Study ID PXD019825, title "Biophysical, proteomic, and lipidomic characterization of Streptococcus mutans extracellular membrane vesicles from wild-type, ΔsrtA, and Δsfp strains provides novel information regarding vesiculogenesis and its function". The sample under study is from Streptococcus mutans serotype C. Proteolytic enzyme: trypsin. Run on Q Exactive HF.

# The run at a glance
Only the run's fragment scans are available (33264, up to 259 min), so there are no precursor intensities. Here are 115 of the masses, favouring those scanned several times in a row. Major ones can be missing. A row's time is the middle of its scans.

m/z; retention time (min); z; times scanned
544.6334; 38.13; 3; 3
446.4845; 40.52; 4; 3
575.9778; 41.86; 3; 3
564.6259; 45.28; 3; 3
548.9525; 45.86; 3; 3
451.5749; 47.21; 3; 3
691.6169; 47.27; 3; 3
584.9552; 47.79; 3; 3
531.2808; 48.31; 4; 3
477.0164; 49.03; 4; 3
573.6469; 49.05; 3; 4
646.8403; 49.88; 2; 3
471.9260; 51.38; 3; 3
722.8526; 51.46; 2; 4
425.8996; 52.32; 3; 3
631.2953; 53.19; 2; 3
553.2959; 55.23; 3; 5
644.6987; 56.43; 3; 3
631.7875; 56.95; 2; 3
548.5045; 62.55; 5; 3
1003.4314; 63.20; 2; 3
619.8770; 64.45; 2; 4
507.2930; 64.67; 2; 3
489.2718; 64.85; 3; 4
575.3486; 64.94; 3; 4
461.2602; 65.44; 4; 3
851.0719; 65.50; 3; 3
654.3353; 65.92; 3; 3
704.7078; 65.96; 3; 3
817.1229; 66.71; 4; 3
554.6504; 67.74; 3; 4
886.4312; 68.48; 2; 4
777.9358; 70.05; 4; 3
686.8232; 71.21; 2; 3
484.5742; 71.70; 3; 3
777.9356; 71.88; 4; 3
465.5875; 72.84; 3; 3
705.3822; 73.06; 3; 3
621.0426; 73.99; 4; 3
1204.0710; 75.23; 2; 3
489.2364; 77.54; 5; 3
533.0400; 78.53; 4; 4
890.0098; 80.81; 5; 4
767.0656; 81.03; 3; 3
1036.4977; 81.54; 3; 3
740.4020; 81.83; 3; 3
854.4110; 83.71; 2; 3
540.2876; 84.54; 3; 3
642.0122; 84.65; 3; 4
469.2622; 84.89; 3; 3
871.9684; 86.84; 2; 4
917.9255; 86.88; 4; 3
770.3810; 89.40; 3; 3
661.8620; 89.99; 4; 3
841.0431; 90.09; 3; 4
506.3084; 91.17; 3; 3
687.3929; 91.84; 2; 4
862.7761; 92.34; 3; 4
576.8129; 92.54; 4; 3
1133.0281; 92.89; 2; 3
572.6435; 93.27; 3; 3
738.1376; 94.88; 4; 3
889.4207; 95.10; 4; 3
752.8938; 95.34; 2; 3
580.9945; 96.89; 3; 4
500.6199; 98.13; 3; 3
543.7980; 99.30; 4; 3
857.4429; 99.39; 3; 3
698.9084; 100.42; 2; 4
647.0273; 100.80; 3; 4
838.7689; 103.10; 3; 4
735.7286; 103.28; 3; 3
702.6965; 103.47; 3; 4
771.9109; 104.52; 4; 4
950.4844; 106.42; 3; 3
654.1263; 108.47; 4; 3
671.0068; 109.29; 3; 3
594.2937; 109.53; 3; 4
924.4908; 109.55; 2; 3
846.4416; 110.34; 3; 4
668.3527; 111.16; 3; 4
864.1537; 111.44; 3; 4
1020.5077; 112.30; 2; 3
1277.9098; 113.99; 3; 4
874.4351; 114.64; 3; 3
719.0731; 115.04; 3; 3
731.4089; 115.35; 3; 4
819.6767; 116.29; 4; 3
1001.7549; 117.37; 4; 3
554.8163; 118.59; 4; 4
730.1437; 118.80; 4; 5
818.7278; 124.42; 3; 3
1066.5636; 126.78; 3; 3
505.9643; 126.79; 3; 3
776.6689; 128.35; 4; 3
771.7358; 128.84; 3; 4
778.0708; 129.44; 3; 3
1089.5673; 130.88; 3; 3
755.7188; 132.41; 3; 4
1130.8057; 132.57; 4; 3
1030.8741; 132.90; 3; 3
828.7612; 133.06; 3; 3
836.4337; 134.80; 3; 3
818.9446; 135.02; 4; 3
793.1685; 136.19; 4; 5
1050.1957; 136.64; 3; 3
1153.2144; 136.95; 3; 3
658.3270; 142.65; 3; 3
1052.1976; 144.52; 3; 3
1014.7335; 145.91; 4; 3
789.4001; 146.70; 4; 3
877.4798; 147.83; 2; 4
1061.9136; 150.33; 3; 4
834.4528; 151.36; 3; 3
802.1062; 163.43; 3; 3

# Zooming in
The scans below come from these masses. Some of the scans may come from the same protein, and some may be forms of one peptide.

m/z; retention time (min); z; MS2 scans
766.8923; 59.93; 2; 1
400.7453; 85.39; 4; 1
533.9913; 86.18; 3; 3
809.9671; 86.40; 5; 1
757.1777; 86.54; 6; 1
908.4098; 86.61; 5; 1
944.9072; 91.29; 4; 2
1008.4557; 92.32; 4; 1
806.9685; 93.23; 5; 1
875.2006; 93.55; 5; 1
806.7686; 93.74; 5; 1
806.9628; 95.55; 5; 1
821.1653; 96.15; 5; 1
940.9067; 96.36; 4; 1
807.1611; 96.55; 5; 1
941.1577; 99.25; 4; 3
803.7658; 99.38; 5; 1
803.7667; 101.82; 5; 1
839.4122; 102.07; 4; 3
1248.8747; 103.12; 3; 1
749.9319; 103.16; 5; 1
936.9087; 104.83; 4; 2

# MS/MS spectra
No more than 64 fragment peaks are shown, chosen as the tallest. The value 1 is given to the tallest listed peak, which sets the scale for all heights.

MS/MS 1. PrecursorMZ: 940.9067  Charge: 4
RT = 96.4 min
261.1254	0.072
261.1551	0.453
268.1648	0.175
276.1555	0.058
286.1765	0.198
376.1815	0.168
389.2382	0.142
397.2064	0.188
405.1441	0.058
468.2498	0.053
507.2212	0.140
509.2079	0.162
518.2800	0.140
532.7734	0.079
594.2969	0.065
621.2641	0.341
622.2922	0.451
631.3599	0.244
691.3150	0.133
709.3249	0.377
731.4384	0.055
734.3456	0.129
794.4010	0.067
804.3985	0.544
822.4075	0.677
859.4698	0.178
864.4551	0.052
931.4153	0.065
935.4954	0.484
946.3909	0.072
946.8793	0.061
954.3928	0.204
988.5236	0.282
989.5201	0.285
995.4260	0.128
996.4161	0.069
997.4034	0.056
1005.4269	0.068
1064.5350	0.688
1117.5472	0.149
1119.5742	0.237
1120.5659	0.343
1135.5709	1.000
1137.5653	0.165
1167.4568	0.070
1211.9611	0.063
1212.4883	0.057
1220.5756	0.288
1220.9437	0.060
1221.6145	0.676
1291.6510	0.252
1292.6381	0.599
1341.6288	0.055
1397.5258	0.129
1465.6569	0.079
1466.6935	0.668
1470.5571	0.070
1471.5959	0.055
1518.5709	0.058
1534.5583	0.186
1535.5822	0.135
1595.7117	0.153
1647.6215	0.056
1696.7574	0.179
Plausible peptides: {"AANDHLSILEAWSDNDTPYLHDDGDNM(ox)INMDNK": "confident"}
From: Glucosyltransferase-I (gtfB, P08987)
Peak identities:
261.1254,internal M(ox)I
261.1551,y2
376.1815,y3
468.2498,b9++
507.2212,y4
509.2079,b5
532.7734,b10++
594.2969,a6
621.2641,y5
622.2922,b6
691.3150,b7-H2O
709.3249,b7
734.3456,y6
804.3985,b8-H2O
822.4075,b8
935.4954,b9
954.3928,y16++
995.4260,y8
1064.5350,b10
1135.5709,b11
1211.9611,y21-NH3++
1397.5258,y12

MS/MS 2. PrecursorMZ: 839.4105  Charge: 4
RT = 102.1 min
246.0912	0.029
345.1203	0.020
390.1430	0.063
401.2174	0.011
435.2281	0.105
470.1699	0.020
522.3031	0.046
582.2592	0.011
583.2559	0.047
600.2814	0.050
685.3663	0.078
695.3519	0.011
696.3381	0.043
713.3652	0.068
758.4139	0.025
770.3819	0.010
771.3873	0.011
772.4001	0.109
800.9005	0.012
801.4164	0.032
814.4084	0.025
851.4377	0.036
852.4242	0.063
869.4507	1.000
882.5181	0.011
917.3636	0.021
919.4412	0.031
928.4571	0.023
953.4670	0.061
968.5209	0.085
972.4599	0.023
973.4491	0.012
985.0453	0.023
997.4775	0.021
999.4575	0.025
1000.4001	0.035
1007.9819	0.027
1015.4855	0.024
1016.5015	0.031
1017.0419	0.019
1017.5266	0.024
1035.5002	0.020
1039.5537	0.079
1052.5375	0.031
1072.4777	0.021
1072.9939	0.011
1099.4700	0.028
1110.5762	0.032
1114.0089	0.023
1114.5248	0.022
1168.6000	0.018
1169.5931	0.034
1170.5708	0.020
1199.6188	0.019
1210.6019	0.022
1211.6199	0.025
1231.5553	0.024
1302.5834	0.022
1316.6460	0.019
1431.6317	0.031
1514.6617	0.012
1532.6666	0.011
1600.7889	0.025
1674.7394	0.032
Plausible peptides: {"SGMNPLITNSLVN(deam)RTDDNAETAAVPSYSFIR": "doubtful", "SGMNPLITNSLVNRTDDN(deam)AETAAVPSYSFIR": "doubtful", "SGMNPLITNSLVNR(cit)TDDNAETAAVPSYSFIR": "doubtful"}
Positional isomers that this scan does not fully resolve.
From: Glucosyltransferase-I (gtfB, P08987) (or a close relative)
Peak identities, taking the likeliest candidate:
246.0912,internal MN
390.1430,b4
435.2281,y7++
470.1699,b5-NH3
522.3031,y4
582.2592,internal PSYSF
583.2559,b6-NH3
600.2814,b6
685.3663,y5
695.3519,b7-H2O
696.3381,b7-NH3
713.3652,b7
772.4001,y6
814.4084,b8
851.4377,y7-H2O
852.4242,y7-NH3
869.4507,y7
928.4571,b9
968.5209,y8
972.4599,b18++
997.4775,b10-H2O
999.4575,b19-NH3++
1007.9819,b19++
1015.4855,b10
1039.5537,y9
1114.0089,b21-H2O++
1114.5248,b21-NH3++
1170.5708,y21++
1210.6019,b12-NH3

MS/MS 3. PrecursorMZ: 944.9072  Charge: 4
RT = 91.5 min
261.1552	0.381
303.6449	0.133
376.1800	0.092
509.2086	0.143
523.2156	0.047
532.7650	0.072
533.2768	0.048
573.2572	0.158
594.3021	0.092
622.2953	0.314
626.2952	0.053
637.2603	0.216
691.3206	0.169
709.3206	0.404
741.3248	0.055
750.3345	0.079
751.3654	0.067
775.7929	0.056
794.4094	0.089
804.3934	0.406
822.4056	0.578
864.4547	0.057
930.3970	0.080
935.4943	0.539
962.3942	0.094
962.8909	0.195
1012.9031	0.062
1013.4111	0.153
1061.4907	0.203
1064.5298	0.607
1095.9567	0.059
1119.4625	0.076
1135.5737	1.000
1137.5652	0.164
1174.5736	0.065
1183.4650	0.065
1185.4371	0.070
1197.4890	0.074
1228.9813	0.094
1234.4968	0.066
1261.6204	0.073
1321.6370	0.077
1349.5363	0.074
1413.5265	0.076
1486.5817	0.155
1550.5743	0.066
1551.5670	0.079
Compared with scan 1, the neutral mass is about 16.00 Da heavier. The peaks in common include that scan's b7, b8, b9, b10, b10++, b11, y2 and y3. Shifted by that mass, divided by the ion's charge: that scan's y4 to 523.2156, y5 to 637.2603, y6 to 750.3345, y12 to 1413.5265, y16++ to 962.3942.
Plausible peptides: {"AANDHLSILEAWSDNDTPYLHDDGDNM(ox)INM(ox)DNK": "confident"}
From: Glucosyltransferase-I (gtfB, P08987)
Peak identities:
261.1552,y2
376.1800,y3
509.2086,b5
523.2156,y4
532.7650,b10++
573.2572,y5-CH4SO
622.2953,b6
637.2603,y5
691.3206,b7-H2O
709.3206,b7
750.3345,y6
775.7929,y13++
794.4094,a8
804.3934,b8-H2O
822.4056,b8
930.3970,y16-CH4SO++
935.4943,b9
962.3942,y16++
962.8909,y16++ isotope
1012.9031,y17++
1064.5298,b10
1119.4625,y10-CH4SO
1135.5737,b11
1183.4650,y10
1234.4968,y11-CH4SO
1321.6370,b12
1413.5265,y12
1486.5817,y13-CH4SO
1550.5743,y13
1551.5670,y13 isotope

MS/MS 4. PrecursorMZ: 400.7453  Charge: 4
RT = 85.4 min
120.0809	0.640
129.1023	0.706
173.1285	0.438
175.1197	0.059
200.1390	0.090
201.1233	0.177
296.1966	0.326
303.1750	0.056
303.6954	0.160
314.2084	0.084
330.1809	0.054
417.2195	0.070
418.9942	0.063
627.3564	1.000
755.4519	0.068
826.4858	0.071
Plausible peptides: {"LSLLFSLAKPLNQR": "confident"}
From: Glucosyltransferase-I (gtfB, P08987)
Peak identities:
120.0809,Imm-F
173.1285,a2
175.1197,y1
200.1390,internal AK
201.1233,b2
296.1966,b3-H2O
303.1750,y2
314.2084,b3
417.2195,y3
627.3564,y5
755.4519,y6
826.4858,y7

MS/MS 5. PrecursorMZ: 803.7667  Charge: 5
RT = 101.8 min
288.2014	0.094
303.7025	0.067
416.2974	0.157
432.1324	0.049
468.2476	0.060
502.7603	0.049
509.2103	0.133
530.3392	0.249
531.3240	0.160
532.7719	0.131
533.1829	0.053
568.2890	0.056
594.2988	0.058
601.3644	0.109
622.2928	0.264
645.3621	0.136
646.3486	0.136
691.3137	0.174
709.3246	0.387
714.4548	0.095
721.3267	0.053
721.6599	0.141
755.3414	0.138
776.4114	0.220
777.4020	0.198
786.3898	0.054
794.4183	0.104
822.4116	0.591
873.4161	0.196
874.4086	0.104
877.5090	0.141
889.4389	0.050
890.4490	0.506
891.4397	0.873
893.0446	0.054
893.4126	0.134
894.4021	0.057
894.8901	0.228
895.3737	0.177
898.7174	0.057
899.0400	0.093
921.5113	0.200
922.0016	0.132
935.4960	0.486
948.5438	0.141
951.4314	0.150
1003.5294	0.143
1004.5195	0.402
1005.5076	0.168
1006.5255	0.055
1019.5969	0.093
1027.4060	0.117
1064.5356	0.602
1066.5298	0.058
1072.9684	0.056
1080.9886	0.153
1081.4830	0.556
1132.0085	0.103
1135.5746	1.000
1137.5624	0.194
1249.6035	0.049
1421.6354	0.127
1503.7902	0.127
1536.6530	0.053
Relative to scan 3, this peptide measures about 238.20 Da heavier. Shared peaks include that scan's b5, b6, b7, b8, b9, b10, b10++ and b11. Moved by the same mass, divided by the ion's charge: scan 3's y10 to 1421.6354 (y12 here), y13++ to 894.8901 (y15++ here), y16++ to 1081.4830 (y18++ here), y17++ to 1132.0085 (y19++ here).
Plausible peptides: {"AANDHLSILEAWSDNDTPYLHDDGDN(deam)MINMDNKLR": "leaning", "AANDHLSILEAWSDNDTPYLHDDGDNMINMDN(deam)KLR": "doubtful", "AANDHLSILEAWSDNDTPYLHDDGDNMIN(deam)MDNKLR": "doubtful"}
Positional isomers that this scan does not fully resolve.
From: Glucosyltransferase-I (gtfB, P08987)
Peak identities, taking the likeliest candidate:
288.2014,y2
416.2974,y3
432.1324,internal SDND
468.2476,b9++
509.2103,b5
530.3392,y4
532.7719,b10++
568.2890,b11++
594.2988,a6
622.2928,b6
645.3621,y5
691.3137,b7-H2O
709.3246,b7
721.3267,y18+++
776.4114,y6
794.4183,a8
822.4116,b8
873.4161,y7-NH3
890.4490,y7
894.8901,y15++
898.7174,y23+++
935.4960,b9
951.4314,y16++
1003.5294,y8
1064.5356,b10
1072.9684,y18-NH3++
1081.4830,y18++
1132.0085,y19++
1135.5746,b11
1249.6035,y10
1421.6354,y12

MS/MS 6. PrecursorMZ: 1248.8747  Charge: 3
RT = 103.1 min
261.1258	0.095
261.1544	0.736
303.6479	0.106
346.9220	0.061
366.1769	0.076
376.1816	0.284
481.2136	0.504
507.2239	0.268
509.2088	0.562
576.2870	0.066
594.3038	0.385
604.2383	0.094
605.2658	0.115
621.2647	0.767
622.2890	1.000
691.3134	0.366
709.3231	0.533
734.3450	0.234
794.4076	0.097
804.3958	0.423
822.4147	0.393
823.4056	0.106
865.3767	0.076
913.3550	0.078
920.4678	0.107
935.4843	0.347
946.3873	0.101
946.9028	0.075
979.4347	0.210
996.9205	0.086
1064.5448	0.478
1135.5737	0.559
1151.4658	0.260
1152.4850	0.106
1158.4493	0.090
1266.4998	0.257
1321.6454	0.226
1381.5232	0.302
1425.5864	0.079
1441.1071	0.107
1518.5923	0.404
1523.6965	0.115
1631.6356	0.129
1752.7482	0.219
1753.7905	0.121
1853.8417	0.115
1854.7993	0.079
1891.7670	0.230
Relative to scan 1, the neutral mass is about 16.00 Da lighter. Shared peaks include scan 1's b9, b10, b11, y2, y3, y4, y5 and y6. Moved by the same mass, divided by the ion's charge: that scan's y8 to 979.4347, y12 to 1381.5232, y16++ to 946.3873.
Plausible peptides: {"AANDHLSILEAWSDNDTPYLHDDGDNMINMDNK": "confident"}
From: Glucosyltransferase-I (gtfB, P08987)
Peak identities:
261.1544,y2
366.1769,internal DHL
376.1816,y3
481.2136,y8-H2O++
507.2239,y4
509.2088,b5
604.2383,y5-NH3
605.2658,b6-NH3
621.2647,y5
622.2890,b6
691.3134,b7-H2O
709.3231,b7
734.3450,y6
794.4076,a8
804.3958,b8-H2O
822.4147,b8
865.3767,y7
935.4843,b9
946.3873,y16++
979.4347,y8
996.9205,y17++
1064.5448,b10
1135.5737,b11
1151.4658,y10
1266.4998,y11
1321.6454,b12
1381.5232,y12
1518.5923,y13
1523.6965,b14
1752.7482,b16
1853.8417,b17
1891.7670,y16

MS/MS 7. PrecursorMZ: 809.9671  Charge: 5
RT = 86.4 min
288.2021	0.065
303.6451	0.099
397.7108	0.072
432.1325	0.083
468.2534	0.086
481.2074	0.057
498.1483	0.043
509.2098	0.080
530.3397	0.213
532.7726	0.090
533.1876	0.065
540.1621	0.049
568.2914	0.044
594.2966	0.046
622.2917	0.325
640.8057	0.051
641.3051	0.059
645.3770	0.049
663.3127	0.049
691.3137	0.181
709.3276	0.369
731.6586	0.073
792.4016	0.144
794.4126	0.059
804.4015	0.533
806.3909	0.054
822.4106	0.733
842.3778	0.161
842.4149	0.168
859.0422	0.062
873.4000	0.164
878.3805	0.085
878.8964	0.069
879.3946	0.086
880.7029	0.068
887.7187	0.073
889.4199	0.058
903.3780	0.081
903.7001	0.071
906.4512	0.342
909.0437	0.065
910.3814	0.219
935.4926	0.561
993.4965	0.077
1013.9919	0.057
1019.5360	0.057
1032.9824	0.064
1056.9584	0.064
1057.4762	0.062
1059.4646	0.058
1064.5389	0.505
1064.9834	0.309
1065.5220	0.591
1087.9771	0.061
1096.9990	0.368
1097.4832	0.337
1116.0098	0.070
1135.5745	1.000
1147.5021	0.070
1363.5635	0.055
Against scan 3, this peptide measures about 269.20 Da heavier. The peaks in common include scan 3's b5, b6, b7, b8, b9, b10, b10++ and b11. Shifted by that mass, divided by the ion's charge: that scan's y3 to 645.3770 (y5 here), y4 to 792.4016 (y6 here), y5 to 906.4512 (y7 here), y6 to 1019.5360 (y8 here), y13++ to 910.3814 (y15++ here).
Plausible peptides: {"AANDHLSILEAWSDNDTPYLHDDGDNM(ox)INM(ox)DNKLR": "confident"}
From: Glucosyltransferase-I (gtfB, P08987)
Peak identities:
288.2021,y2
432.1325,internal SDND
468.2534,b9++
481.2074,internal LHDD
509.2098,b5
530.3397,y4
532.7726,b10++
568.2914,b11++
594.2966,a6
622.2917,b6
640.8057,y10++
641.3051,y10++ isotope
645.3770,y5
691.3137,b7-H2O
709.3276,b7
731.6586,y18+++
792.4016,y6
794.4126,a8
804.4015,b8-H2O
822.4106,b8
889.4199,y7-NH3
906.4512,y7
909.0437,y23+++
910.3814,y15++
935.4926,b9
1019.5360,y8
1057.4762,b19++
1064.5389,b10
1064.9834,y18-CH4SO++
1087.9771,y18-H2O++
1096.9990,y18++
1135.5745,b11
1147.5021,y19++

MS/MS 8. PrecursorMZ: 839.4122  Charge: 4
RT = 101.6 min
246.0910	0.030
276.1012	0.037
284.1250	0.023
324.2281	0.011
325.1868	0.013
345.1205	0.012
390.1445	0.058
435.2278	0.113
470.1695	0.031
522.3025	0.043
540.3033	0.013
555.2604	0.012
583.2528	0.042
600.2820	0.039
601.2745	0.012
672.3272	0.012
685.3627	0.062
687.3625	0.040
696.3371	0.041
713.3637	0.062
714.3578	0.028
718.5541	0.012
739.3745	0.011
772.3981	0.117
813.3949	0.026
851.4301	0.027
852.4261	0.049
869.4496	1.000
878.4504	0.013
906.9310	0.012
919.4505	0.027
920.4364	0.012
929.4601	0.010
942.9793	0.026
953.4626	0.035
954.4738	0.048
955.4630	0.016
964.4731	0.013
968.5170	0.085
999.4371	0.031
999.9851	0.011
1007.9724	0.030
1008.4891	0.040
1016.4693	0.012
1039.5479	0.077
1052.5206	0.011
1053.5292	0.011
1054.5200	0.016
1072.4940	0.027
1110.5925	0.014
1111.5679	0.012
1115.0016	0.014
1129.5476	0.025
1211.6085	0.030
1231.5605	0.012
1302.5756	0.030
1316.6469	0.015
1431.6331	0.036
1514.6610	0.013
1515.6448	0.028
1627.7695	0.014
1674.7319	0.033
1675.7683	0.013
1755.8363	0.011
Plausible peptides: {"SGMNPLITN(deam)SLVNRTDDNAETAAVPSYSFIR": "fairly confident"}
From: Glucosyltransferase-I (gtfB, P08987) (or a close relative)
Peak identities:
246.0910,internal MN
276.1012,b3
324.2281,internal PLI
325.1868,internal NPL
390.1445,b4
435.2278,y7++
470.1695,b5-NH3
522.3025,y4
540.3033,internal PLITN(deam)
583.2528,b6-NH3
600.2820,b6
685.3627,y5
696.3371,b7-NH3
713.3637,b7
772.3981,y6
851.4301,y7-H2O
852.4261,y7-NH3
869.4496,y7
906.9310,b17-NH3++
968.5170,y8
999.4371,b10-NH3
1007.9724,b19++
1016.4693,b10
1039.5479,y9
1072.4940,b20++
1110.5925,y10
1129.5476,b11
1211.6085,b12-NH3

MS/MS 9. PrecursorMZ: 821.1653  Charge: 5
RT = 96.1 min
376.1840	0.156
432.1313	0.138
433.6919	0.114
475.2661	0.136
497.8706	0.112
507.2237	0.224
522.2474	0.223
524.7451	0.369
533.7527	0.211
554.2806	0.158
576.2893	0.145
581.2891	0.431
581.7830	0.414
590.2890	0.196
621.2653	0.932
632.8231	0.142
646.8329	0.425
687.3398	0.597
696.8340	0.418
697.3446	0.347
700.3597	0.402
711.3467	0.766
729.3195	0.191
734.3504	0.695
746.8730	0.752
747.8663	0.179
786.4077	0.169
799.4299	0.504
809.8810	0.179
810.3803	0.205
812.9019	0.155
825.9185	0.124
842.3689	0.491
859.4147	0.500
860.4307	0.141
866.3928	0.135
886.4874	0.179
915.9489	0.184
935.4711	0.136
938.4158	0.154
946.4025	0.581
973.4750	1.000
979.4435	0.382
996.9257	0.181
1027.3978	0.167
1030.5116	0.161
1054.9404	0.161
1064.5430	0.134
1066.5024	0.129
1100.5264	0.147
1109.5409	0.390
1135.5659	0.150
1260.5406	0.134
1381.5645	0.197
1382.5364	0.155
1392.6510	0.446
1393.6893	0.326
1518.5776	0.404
Against scan 6, this peptide measures about 357.19 Da heavier. Shared peaks include scan 6's y3, y4, y5, y6, y13, y16++ and y17++. Moved by the same mass: scan 6's b7 to 1066.5024 (b10 here).
Plausible peptides: {"NDKAANDHLSILEAWSDNDTPYLHDDGDNMINMDNK": "fairly confident"}
From: Glucosyltransferase-I (gtfB, P08987)
Peak identities:
376.1840,y3
433.6919,b8++
507.2237,y4
524.7451,b10-H2O++
533.7527,b10++
581.2891,b11-H2O++
581.7830,b11-NH3++
590.2890,b11++
621.2653,y5
646.8329,b12++
711.3467,b13++
729.3195,b7
734.3504,y6
746.8730,b14++
946.4025,y16++
996.9257,y17++
1066.5024,b10
1518.5776,y13

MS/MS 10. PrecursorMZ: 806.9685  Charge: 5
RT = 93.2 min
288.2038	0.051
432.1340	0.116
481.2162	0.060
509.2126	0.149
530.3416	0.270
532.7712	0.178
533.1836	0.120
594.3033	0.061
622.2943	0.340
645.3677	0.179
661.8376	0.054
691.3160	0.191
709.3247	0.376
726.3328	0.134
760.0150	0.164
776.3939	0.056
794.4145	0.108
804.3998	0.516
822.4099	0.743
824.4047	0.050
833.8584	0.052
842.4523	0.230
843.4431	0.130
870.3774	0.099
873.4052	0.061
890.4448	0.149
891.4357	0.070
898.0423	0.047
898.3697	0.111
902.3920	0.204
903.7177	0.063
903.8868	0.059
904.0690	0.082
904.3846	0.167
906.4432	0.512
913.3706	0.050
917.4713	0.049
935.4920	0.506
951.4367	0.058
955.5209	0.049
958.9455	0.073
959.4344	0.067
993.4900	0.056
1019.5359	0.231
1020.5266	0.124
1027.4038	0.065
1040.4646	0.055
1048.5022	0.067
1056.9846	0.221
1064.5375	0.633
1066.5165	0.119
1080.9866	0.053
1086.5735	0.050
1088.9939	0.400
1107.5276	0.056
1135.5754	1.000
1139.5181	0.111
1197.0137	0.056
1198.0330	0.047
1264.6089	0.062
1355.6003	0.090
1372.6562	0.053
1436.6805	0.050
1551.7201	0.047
Plausible peptides: {"AANDHLSILEAWSDNDTPYLHDDGDNMINM(ox)DNKLR with an M+1 precursor": "fairly confident"}
From: Glucosyltransferase-I (gtfB, P08987)
Peak identities:
288.2038,y2
432.1340,internal SDND
481.2162,a5
509.2126,b5
530.3416,y4
532.7712,b10++
594.3033,a6
622.2943,b6
645.3677,y5
691.3160,b7-H2O
709.3247,b7
726.3328,y18+++
760.0150,y19+++
794.4145,a8
804.3998,b8-H2O
822.4099,b8
833.8584,y14++
842.4523,y7-CH4SO
902.3920,y15++
903.7177,y23+++
906.4432,y7
917.4713,b9-H2O
935.4920,b9
958.9455,y16++
1019.5359,y8
1040.4646,y17++
1064.5375,b10
1086.5735,y9-CH4SO
1088.9939,y18++
1135.5754,b11
1139.5181,y19++
1197.0137,y20++
1264.6089,y10
1372.6562,y12-CH4SO
1436.6805,y12

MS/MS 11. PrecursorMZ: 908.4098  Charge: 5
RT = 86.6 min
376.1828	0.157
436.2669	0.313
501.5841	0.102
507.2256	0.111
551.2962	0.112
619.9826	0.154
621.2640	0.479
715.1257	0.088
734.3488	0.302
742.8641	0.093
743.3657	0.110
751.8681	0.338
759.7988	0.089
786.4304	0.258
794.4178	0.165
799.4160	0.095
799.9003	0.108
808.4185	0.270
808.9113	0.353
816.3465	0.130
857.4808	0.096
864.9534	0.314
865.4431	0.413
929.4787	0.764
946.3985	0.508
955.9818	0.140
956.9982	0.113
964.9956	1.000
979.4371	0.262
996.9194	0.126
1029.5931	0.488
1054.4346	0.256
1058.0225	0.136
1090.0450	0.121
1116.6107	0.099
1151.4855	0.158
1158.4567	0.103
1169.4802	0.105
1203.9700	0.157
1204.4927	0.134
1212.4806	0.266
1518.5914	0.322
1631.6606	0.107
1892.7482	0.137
Against scan 9, the neutral mass is about 436.22 Da heavier. Shared peaks include that scan's y3, y4, y5, y6, y13, y16++ and y17++. Shifted by that mass, divided by the ion's charge: that scan's b10++ to 751.8681 (b14++ here), b11++ to 808.4185 (b15++ here), b12++ to 864.9534 (b16++ here), b13++ to 929.4787 (b17++ here), b14++ to 964.9956 (b18++ here).
Plausible peptides: {"GIHKN(deam)DKAANDHLSILEAWSDNDTPYLHDDGDNMINMDNK": "fairly confident", "GIHKNDKAAN(deam)DHLSILEAWSDNDTPYLHDDGDNMINMDNK": "doubtful"}
Positional isomers that this scan does not fully resolve.
From: Glucosyltransferase-I (gtfB, P08987)
Peak identities, taking the likeliest candidate:
376.1828,y3
436.2669,b4
501.5841,b14+++
507.2256,y4
551.2962,b5
619.9826,b17+++
621.2640,y5
734.3488,y6
742.8641,b14-H2O++
743.3657,b14-NH3++
751.8681,b14++
759.7988,y13++
794.4178,b7
799.4160,b15-H2O++
799.9003,b15-NH3++
808.4185,b15++
816.3465,y14++
864.9534,b16++
865.4431,b8
929.4787,b17++
946.3985,y16++
955.9818,b18-H2O++
964.9956,b18++
979.4371,y8
996.9194,y17++
1054.4346,y18++
1058.0225,b19++
1151.4855,y10
1203.9700,y21-NH3++
1212.4806,y21++
1518.5914,y13
1631.6606,y14

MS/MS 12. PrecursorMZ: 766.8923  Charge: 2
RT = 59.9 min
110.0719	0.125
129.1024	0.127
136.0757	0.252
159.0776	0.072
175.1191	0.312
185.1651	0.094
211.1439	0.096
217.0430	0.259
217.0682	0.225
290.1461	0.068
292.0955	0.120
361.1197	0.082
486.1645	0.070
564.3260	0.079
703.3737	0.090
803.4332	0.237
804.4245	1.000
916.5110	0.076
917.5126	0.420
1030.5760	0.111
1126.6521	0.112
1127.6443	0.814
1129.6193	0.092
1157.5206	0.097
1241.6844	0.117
Plausible peptides: {"SGM(ox)NPLITNSLVN(deam)R": "fairly confident"}
From: Glucosyltransferase-I (gtfB, P08987) (or a close relative)
Peak identities:
175.1191,y1
211.1439,internal PL
290.1461,y2
292.0955,b3
486.1645,b5-NH3
564.3260,y10++
703.3737,y6
804.4245,y7
917.5126,y8
1127.6443,y10
1241.6844,y11

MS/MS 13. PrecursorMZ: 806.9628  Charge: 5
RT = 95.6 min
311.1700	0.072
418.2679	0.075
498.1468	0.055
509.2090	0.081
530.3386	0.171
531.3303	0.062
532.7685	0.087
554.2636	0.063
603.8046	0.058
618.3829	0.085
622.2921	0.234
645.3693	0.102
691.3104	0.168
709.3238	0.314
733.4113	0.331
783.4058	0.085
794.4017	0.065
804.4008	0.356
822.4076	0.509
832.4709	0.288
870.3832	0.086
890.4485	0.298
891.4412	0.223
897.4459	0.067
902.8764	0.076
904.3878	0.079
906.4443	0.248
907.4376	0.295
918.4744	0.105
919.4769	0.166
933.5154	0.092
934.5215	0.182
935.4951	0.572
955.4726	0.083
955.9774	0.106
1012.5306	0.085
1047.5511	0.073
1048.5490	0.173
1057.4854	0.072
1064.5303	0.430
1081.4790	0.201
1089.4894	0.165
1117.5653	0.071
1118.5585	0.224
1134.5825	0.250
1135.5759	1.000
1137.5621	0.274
Plausible peptides: {"AANDHLSILEAWSDNDTPYLHDDGDN(deam)MINM(ox)DNKLR": "doubtful", "AANDHLSILEAWSDNDTPYLHDDGDNMIN(deam)M(ox)DNKLR": "doubtful"}
Positional isomers that this scan does not fully resolve.
From: Glucosyltransferase-I (gtfB, P08987), if the peptide is right
Peak identities, taking the likeliest candidate:
509.2090,b5
530.3386,y4
532.7685,b10++
622.2921,b6
645.3693,y5
691.3104,b7-H2O
709.3238,b7
804.4008,b8-H2O
822.4076,b8
902.8764,y15++
906.4443,y7
918.4744,b9-NH3
935.4951,b9
1057.4854,b19++
1064.5303,b10
1089.4894,y18++
1117.5653,b11-H2O
1118.5585,b11-NH3
1135.5759,b11

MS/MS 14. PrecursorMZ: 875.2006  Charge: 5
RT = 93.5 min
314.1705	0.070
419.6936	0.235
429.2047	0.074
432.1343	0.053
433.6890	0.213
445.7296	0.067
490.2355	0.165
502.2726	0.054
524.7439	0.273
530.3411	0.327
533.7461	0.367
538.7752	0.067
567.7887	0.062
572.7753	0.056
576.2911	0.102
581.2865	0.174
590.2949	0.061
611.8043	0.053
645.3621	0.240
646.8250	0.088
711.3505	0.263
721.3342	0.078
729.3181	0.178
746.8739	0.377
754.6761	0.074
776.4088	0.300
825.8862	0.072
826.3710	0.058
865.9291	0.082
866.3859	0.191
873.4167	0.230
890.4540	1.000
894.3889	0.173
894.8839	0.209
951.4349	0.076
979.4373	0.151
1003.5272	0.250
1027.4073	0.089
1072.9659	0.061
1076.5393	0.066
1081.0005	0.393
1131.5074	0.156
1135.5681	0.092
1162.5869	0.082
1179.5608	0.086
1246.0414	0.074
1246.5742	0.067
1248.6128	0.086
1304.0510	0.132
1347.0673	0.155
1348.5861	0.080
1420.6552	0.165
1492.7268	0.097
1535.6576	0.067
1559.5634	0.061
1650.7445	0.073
Plausible peptides: {"NDKAANDHLSILEAWSDNDTPYLHDDGDNMINMDNKLR with an M+1 precursor": "confident"}
From: Glucosyltransferase-I (gtfB, P08987)
Peak identities:
314.1705,internal LEA
429.2047,b4
432.1343,internal SDND
433.6890,b8++
445.7296,y7++
490.2355,b9++
502.2726,y8++
524.7439,b10-H2O++
530.3411,y4
533.7461,b10++
567.7887,y9++
581.2865,b11-H2O++
590.2949,b11++
645.3621,y5
646.8250,b12++
711.3505,b13++
729.3181,b7
746.8739,b14++
754.6761,y19+++
776.4088,y6
866.3859,b8
873.4167,y7-NH3
890.4540,y7
894.3889,y15++
894.8839,y15++ isotope
979.4373,b9
1003.5272,y8
1081.0005,y18++
1131.5074,y19++
1179.5608,b11
1246.0414,y21++
1248.6128,y10
1347.0673,y23++
1420.6552,y12
1492.7268,b14
1535.6576,y13
1650.7445,y14

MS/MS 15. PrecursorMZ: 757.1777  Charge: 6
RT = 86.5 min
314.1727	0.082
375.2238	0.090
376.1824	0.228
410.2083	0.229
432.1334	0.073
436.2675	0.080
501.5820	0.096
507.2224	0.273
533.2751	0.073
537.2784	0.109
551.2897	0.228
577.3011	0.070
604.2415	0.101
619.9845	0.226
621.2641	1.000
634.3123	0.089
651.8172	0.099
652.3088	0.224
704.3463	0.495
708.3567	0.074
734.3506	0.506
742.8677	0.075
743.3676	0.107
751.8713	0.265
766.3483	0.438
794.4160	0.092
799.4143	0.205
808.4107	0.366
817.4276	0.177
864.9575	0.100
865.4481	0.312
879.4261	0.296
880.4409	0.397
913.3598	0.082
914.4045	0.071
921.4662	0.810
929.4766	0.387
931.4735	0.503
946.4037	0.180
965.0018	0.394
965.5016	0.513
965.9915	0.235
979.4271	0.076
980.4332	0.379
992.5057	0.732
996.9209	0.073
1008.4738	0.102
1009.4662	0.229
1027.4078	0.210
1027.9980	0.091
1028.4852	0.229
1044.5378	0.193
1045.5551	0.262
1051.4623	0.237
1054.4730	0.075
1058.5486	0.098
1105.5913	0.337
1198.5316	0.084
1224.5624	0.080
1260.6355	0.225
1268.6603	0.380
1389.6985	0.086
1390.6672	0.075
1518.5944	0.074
The same neutral mass as scan 11, in a different charge state and at about the same time. The peaks in common include that scan's y3, y4, y5, y6, y8, y13, y16++ and y17++.
Plausible peptides: {"GIHKN(deam)DKAANDHLSILEAWSDNDTPYLHDDGDNMINMDNK": "fairly confident"}
From: Glucosyltransferase-I (gtfB, P08987)
Peak identities:
314.1727,internal LEA
376.1824,y3
432.1334,internal SDND
436.2675,b4
501.5820,b14+++
507.2224,y4
533.2751,b5-H2O
551.2897,b5
604.2415,y5-NH3
619.9845,b17+++
621.2641,y5
651.8172,b12++
708.3567,b13++
734.3506,y6
742.8677,b14-H2O++
743.3676,b14-NH3++
751.8713,b14++
794.4160,b7
799.4143,b15-H2O++
808.4107,b15++
864.9575,b16++
865.4481,b8
929.4766,b17++
946.4037,y16++
965.0018,b18++
965.5016,b18++ isotope
979.4271,y8
996.9209,y17++
1518.5944,y13

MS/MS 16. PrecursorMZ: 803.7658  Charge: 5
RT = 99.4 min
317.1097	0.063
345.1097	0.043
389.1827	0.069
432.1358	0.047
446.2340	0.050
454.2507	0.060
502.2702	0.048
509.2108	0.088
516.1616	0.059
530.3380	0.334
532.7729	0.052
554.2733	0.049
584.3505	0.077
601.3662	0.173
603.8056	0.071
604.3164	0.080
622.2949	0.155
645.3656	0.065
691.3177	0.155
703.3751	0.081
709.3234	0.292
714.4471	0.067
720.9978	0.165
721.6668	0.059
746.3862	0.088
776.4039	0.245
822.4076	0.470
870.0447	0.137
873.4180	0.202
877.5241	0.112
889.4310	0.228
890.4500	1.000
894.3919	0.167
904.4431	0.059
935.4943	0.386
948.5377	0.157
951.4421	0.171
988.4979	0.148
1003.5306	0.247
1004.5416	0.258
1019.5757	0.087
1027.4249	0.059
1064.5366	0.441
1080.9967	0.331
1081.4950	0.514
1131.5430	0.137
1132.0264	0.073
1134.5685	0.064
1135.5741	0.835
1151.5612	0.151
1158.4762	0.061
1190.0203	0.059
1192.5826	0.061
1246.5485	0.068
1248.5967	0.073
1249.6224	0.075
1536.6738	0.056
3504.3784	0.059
Relative to scan 7, this peptide measures about 31.01 Da lighter. Recurring here: that scan's b7, b8, b9, b10, b10++, b11, y4 and y5. Moved by the same mass, divided by the ion's charge: scan 7's y18++ to 1081.4950.
Plausible peptides: {"AANDHLSILEAWSDNDTPYLHDDGDN(deam)MINMDNKLR": "leaning", "AANDHLSILEAWSDN(deam)DTPYLHDDGDNMINMDNKLR": "doubtful", "AANDHLSILEAWSDNDTPYLHDDGDNMINMDNKLR with an M+1 precursor": "doubtful"}
From: Glucosyltransferase-I (gtfB, P08987)
Peak identities, taking the likeliest candidate:
317.1097,internal SDN
432.1358,internal SDND
502.2702,y8++
509.2108,b5
530.3380,y4
532.7729,b10++
622.2949,b6
645.3656,y5
691.3177,b7-H2O
709.3234,b7
776.4039,y6
822.4076,b8
873.4180,y7-NH3
890.4500,y7
935.4943,b9
951.4421,y16++
1003.5306,y8
1004.5416,y8 isotope
1027.4249,y26+++
1064.5366,b10
1081.4950,y18++
1132.0264,y19++
1134.5685,y9
1135.5741,b11
1246.5485,y21++
1249.6224,y10
1536.6738,y13

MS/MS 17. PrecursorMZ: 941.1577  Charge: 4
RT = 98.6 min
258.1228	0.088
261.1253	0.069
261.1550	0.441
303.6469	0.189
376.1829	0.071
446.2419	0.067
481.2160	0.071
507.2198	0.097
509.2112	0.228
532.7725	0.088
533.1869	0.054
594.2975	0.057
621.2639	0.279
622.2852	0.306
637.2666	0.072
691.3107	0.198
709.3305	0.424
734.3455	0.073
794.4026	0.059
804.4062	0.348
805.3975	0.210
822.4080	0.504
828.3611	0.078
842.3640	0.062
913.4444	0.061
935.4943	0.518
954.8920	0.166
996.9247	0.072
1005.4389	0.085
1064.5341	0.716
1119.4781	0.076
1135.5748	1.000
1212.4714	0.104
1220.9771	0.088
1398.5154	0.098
Compared with scan 1, the neutral mass is about 1.00 Da heavier. Recurring here: that scan's b10, b10++, b11, y2, y3, y4, y5 and y6. Shifted by that mass, divided by the ion's charge: scan 1's y12 to 1398.5154, y16++ to 954.8920.
Plausible peptides: {"AANDHLSILEAWSDNDTPYLHDDGDN(deam)M(ox)INMDNK": "leaning"}
From: Glucosyltransferase-I (gtfB, P08987), if the peptide is right
Peak identities:
258.1228,internal AW
261.1253,internal PY
261.1550,y2
376.1829,y3
481.2160,a5
507.2198,y4
509.2112,b5
532.7725,b10++
594.2975,a6
621.2639,y5
622.2852,b6
691.3107,b7-H2O
709.3305,b7
734.3455,y6
804.4062,b8-H2O
822.4080,b8
935.4943,b9
954.8920,y16++
1064.5341,b10
1135.5748,b11
1212.4714,y21-NH3++
1220.9771,y21++
1398.5154,y12

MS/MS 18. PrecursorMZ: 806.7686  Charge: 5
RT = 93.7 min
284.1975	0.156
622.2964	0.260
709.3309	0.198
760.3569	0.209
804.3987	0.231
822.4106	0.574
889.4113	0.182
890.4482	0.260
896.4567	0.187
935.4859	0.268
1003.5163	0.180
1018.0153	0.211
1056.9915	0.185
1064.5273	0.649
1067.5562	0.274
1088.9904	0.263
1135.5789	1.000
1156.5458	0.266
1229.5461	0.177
Relative to scan 7, the neutral mass is about 15.99 Da lighter. Shared peaks include scan 7's b6, b7, b8, b9, b10 and b11. Moved by the same mass, divided by the ion's charge: scan 7's y7 to 890.4482, y18++ to 1088.9904.
Plausible peptides: {"AANDHLSILEAWSDNDTPYLHDDGDNM(ox)INMDNKLR": "leaning", "AANDHLSILEAWSDNDTPYLHDDGDNMINM(ox)DNKLR": "doubtful"}
Positional isomers that this scan does not fully resolve.
From: Glucosyltransferase-I (gtfB, P08987)
Peak identities, taking the likeliest candidate:
622.2964,b6
709.3309,b7
804.3987,b8-H2O
822.4106,b8
890.4482,y7
935.4859,b9
1003.5163,y8
1056.9915,y18-CH4SO++
1064.5273,b10
1088.9904,y18++
1135.5789,b11

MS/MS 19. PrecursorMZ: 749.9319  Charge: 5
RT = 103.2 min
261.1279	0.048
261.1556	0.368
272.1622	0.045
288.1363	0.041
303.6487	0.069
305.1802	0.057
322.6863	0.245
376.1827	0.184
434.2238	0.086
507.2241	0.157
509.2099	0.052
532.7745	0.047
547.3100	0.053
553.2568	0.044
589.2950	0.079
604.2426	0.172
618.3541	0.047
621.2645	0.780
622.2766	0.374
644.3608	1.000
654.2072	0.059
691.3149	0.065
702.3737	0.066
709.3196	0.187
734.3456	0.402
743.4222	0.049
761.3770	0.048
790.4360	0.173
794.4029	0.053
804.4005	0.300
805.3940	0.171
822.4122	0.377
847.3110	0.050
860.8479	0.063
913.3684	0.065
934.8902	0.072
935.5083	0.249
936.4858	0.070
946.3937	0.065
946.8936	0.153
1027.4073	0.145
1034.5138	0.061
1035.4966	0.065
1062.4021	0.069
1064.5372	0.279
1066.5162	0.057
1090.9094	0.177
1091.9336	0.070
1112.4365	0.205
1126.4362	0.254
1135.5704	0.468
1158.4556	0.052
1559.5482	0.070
Plausible peptides: {"AANDHLSILEAWSDNDTPYLHDDGDNMINMDNK with an M+1 precursor": "leaning", "AANDHLSILEAWSDNDTPYLHDDGDN(deam)MINMDNK": "doubtful"}
Deamidation and a 13C precursor both add about 1 Da.
From: Glucosyltransferase-I (gtfB, P08987)
Peak identities, taking the likeliest candidate:
261.1556,y2
376.1827,y3
507.2241,y4
509.2099,b5
532.7745,b10++
604.2426,y5-NH3
621.2645,y5
691.3149,b7-H2O
709.3196,b7
734.3456,y6
804.4005,b8-H2O
805.3940,b8-NH3
822.4122,b8
935.5083,b9
946.3937,y16++
946.8936,y16++ isotope
1064.5372,b10
1135.5704,b11

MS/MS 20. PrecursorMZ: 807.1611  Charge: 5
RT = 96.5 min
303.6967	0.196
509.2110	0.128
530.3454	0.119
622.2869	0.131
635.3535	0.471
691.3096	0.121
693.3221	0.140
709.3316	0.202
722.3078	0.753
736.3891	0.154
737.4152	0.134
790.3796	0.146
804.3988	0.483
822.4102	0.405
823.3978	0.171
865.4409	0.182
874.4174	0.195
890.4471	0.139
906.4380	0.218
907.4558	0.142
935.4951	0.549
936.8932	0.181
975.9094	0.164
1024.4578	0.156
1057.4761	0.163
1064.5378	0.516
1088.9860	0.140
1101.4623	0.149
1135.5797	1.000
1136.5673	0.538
Plausible peptides: {"AANDHLSILEAWSDNDTPYLHDDGDNM(ox)INMDNKLR with an M+2 precursor": "doubtful", "AANDHLSILEAWSDN(deam)DTPYLHDDGDNMINM(ox)DNKLR with an M+1 precursor": "doubtful", "AANDHLSILEAWSDNDTPYLHDDGDNMINM(ox)DNKLR with an M+2 precursor": "doubtful", "AANDHLSILEAWSDNDTPYLHDDGDN(deam)MINM(ox)DNKLR with an M+1 precursor": "doubtful"}
From: Glucosyltransferase-I (gtfB, P08987)
Peak identities, taking the likeliest candidate:
509.2110,b5
530.3454,y4
622.2869,b6
691.3096,b7-H2O
709.3316,b7
804.3988,b8-H2O
822.4102,b8
890.4471,y7
935.4951,b9
1057.4761,b19++
1064.5378,b10
1088.9860,y18++
1135.5797,b11

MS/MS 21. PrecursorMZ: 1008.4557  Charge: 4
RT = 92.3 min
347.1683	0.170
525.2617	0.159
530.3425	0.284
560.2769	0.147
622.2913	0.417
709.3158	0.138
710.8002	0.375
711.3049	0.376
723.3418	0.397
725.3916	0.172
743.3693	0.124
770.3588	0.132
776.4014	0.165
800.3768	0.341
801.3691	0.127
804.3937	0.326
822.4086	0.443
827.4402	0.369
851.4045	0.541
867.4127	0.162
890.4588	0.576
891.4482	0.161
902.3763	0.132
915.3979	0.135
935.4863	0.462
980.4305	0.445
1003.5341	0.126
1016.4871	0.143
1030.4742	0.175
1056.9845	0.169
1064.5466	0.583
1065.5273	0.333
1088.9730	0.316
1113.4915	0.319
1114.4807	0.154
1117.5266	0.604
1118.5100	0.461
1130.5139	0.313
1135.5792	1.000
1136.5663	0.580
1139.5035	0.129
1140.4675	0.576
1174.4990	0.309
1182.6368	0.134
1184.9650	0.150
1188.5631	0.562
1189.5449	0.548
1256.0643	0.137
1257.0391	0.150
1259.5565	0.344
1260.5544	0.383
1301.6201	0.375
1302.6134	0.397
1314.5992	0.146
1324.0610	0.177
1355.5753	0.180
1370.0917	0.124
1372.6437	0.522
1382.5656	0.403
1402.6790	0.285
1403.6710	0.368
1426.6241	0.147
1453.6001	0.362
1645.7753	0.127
Plausible peptides: {"AANDHLSILEAWSDNDTPYLHDDGDNM(ox)INMDNKLR with an M+1 precursor": "leaning", "AANDHLSILEAWSDN(deam)DTPYLHDDGDNM(ox)INMDNKLR": "doubtful"}
Deamidation and a 13C precursor both add about 1 Da.
From: Glucosyltransferase-I (gtfB, P08987)
Peak identities, taking the likeliest candidate:
530.3425,y4
622.2913,b6
709.3158,b7
776.4014,y6
804.3937,b8-H2O
822.4086,b8
890.4588,y7
902.3763,y15++
935.4863,b9
1003.5341,y8
1056.9845,y18-CH4SO++
1064.5466,b10
1088.9730,y18++
1130.5139,y19-H2O++
1135.5792,b11
1139.5035,y19++

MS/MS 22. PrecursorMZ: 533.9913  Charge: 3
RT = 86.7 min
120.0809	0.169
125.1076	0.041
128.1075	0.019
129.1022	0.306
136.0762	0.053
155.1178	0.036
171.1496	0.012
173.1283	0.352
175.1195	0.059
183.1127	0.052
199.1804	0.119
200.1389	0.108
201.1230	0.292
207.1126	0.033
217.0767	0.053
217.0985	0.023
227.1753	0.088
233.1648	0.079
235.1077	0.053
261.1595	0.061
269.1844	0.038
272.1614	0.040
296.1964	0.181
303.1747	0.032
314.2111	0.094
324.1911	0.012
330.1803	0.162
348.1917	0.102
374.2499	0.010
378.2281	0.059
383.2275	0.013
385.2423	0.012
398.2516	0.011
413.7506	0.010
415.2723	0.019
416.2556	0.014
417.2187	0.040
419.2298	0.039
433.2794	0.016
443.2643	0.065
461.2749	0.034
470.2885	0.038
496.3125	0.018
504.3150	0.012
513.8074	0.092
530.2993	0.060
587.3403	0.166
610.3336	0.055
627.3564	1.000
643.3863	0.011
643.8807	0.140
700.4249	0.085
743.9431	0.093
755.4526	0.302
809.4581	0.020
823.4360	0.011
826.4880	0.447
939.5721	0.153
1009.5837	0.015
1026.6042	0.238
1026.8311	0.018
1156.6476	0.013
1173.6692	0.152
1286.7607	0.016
The same neutral mass as scan 4, in a different charge state. Shared peaks include that scan's b2, b3, y1, y2, y3, y5, y6 and y7.
Plausible peptides: {"LSLLFSLAKPLNQR": "confident"}
From: Glucosyltransferase-I (gtfB, P08987)
Peak identities:
120.0809,Imm-F
173.1283,a2
175.1195,y1
183.1127,b2-H2O
199.1804,internal LL-CO
200.1389,internal AK
201.1230,b2
207.1126,internal FS-CO
217.0985,internal FS-H2O
227.1753,internal LL
233.1648,internal LF-CO
235.1077,internal FS
261.1595,internal LF
272.1614,internal SLA
296.1964,b3-H2O
303.1747,y2
314.2111,b3
330.1803,internal LFS-H2O
348.1917,internal LFS
378.2281,y6++
413.7506,y7++
417.2187,y3
419.2298,internal FSLA
461.2749,internal SLLF
470.2885,y8++
513.8074,y9++
530.2993,y4
587.3403,y10++
610.3336,y5-NH3
627.3564,y5
643.3863,b6-H2O
643.8807,y11++
700.4249,y12++
743.9431,y13++
755.4526,y6
809.4581,y7-NH3
826.4880,y7
939.5721,y8
1009.5837,y9-NH3
1026.6042,y9
1156.6476,y10-NH3
1173.6692,y10
1286.7607,y11

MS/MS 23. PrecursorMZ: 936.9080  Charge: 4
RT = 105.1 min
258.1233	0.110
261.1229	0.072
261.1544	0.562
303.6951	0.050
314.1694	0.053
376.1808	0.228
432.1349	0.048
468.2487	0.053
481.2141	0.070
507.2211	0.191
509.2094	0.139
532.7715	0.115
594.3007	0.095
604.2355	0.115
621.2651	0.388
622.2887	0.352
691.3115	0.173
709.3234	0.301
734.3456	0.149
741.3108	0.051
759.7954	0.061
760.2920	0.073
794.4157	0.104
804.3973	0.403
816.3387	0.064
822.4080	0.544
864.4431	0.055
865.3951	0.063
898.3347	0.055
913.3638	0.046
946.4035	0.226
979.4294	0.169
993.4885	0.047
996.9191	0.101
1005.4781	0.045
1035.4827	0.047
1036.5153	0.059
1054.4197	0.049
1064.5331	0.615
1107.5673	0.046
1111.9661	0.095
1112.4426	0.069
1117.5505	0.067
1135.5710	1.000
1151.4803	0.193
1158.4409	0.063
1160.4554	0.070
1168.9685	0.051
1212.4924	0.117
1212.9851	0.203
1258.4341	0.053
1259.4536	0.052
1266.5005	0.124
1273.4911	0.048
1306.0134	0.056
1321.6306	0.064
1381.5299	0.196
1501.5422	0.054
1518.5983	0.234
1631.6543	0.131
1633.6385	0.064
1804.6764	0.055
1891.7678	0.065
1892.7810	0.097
The same neutral mass as scan 6, at another charge, but 2 min later. Shared peaks include that scan's y8, y10, y11, y12, y13, y16, y16++ and y17++.
Plausible peptides: {"AANDHLSILEAWSDNDTPYLHDDGDNMINMDNK": "confident"}
From: Glucosyltransferase-I (gtfB, P08987)
Peak identities:
258.1233,internal AW
261.1229,internal PY
261.1544,y2
314.1694,internal LEA
376.1808,y3
432.1349,internal SDND
468.2487,b9++
481.2141,y8-H2O++
507.2211,y4
509.2094,b5
532.7715,b10++
594.3007,a6
604.2355,y5-NH3
621.2651,y5
622.2887,b6
691.3115,b7-H2O
709.3234,b7
734.3456,y6
741.3108,y19+++
759.7954,y13++
760.2920,y13++ isotope
794.4157,a8
804.3973,b8-H2O
816.3387,y14++
822.4080,b8
865.3951,y7
946.4035,y16++
979.4294,y8
996.9191,y17++
1054.4197,y18++
1064.5331,b10
1107.5673,a11
1117.5505,b11-H2O
1135.5710,b11
1151.4803,y10
1160.4554,y20-NH3++
1168.9685,y20++
1212.4924,y21++
1212.9851,y21++ isotope
1266.5005,y11
1321.6306,b12
1381.5299,y12
1501.5422,y13-NH3
1518.5983,y13
1631.6543,y14
1891.7678,y16
1892.7810,y16 isotope

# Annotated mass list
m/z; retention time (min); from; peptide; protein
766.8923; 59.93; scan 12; SGM(ox)NPLITNSLVN(deam)R; gtfB (or a close relative)
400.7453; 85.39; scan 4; LSLLFSLAKPLNQR; gtfB
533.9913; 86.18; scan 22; LSLLFSLAKPLNQR; gtfB
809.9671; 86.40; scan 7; AANDHLSILEAWSDNDTPYLHDDGDNM(ox)INM(ox)DNKLR; gtfB
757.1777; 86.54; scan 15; GIHKN(deam)DKAANDHLSILEAWSDNDTPYLHDDGDNMINMDNK; gtfB
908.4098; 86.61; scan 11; GIHKN(deam)DKAANDHLSILEAWSDNDTPYLHDDGDNMINMDNK (site uncertain); gtfB
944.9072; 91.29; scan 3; AANDHLSILEAWSDNDTPYLHDDGDNM(ox)INM(ox)DNK; gtfB
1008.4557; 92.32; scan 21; AANDHLSILEAWSDNDTPYLHDDGDNM(ox)INMDNKLR with an M+1 precursor (uncertain); gtfB
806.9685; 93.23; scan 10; AANDHLSILEAWSDNDTPYLHDDGDNMINM(ox)DNKLR with an M+1 precursor; gtfB
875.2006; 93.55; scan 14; NDKAANDHLSILEAWSDNDTPYLHDDGDNMINMDNKLR with an M+1 precursor; gtfB
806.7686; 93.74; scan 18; AANDHLSILEAWSDNDTPYLHDDGDNM(ox)INMDNKLR (site uncertain); gtfB
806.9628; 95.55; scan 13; AANDHLSILEAWSDNDTPYLHDDGDN(deam)MINM(ox)DNKLR (only a guess); gtfB, if the peptide is right
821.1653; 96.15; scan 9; NDKAANDHLSILEAWSDNDTPYLHDDGDNMINMDNK; gtfB
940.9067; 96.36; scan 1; AANDHLSILEAWSDNDTPYLHDDGDNM(ox)INMDNK; gtfB
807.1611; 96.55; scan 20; AANDHLSILEAWSDNDTPYLHDDGDNM(ox)INMDNKLR with an M+2 precursor (modification uncertain); gtfB
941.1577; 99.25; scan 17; AANDHLSILEAWSDNDTPYLHDDGDN(deam)M(ox)INMDNK (uncertain); gtfB, if the peptide is right
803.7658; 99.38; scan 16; AANDHLSILEAWSDNDTPYLHDDGDN(deam)MINMDNKLR (modification uncertain); gtfB
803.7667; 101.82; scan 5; AANDHLSILEAWSDNDTPYLHDDGDN(deam)MINMDNKLR (site uncertain); gtfB
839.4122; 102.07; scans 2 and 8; SGMNPLITN(deam)SLVNRTDDNAETAAVPSYSFIR; gtfB (or a close relative)
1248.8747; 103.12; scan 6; AANDHLSILEAWSDNDTPYLHDDGDNMINMDNK; gtfB
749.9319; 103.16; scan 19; AANDHLSILEAWSDNDTPYLHDDGDNMINMDNK with an M+1 precursor (uncertain); gtfB
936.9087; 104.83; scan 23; AANDHLSILEAWSDNDTPYLHDDGDNMINMDNK; gtfB

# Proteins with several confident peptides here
- Scans 1, 2, 3, 4, 5, 6, 7, 8, 9, 10, 11, 12, 14, 15, 16, 18, 19, 20, 21, 22 and 23: 8 peptides of Glucosyltransferase-I (gtfB, P08987). These scans cover residues 473-559 of its 1476 residues. 2 of the peptides could also come from a close relative. Scans 13 and 17 may belong here too.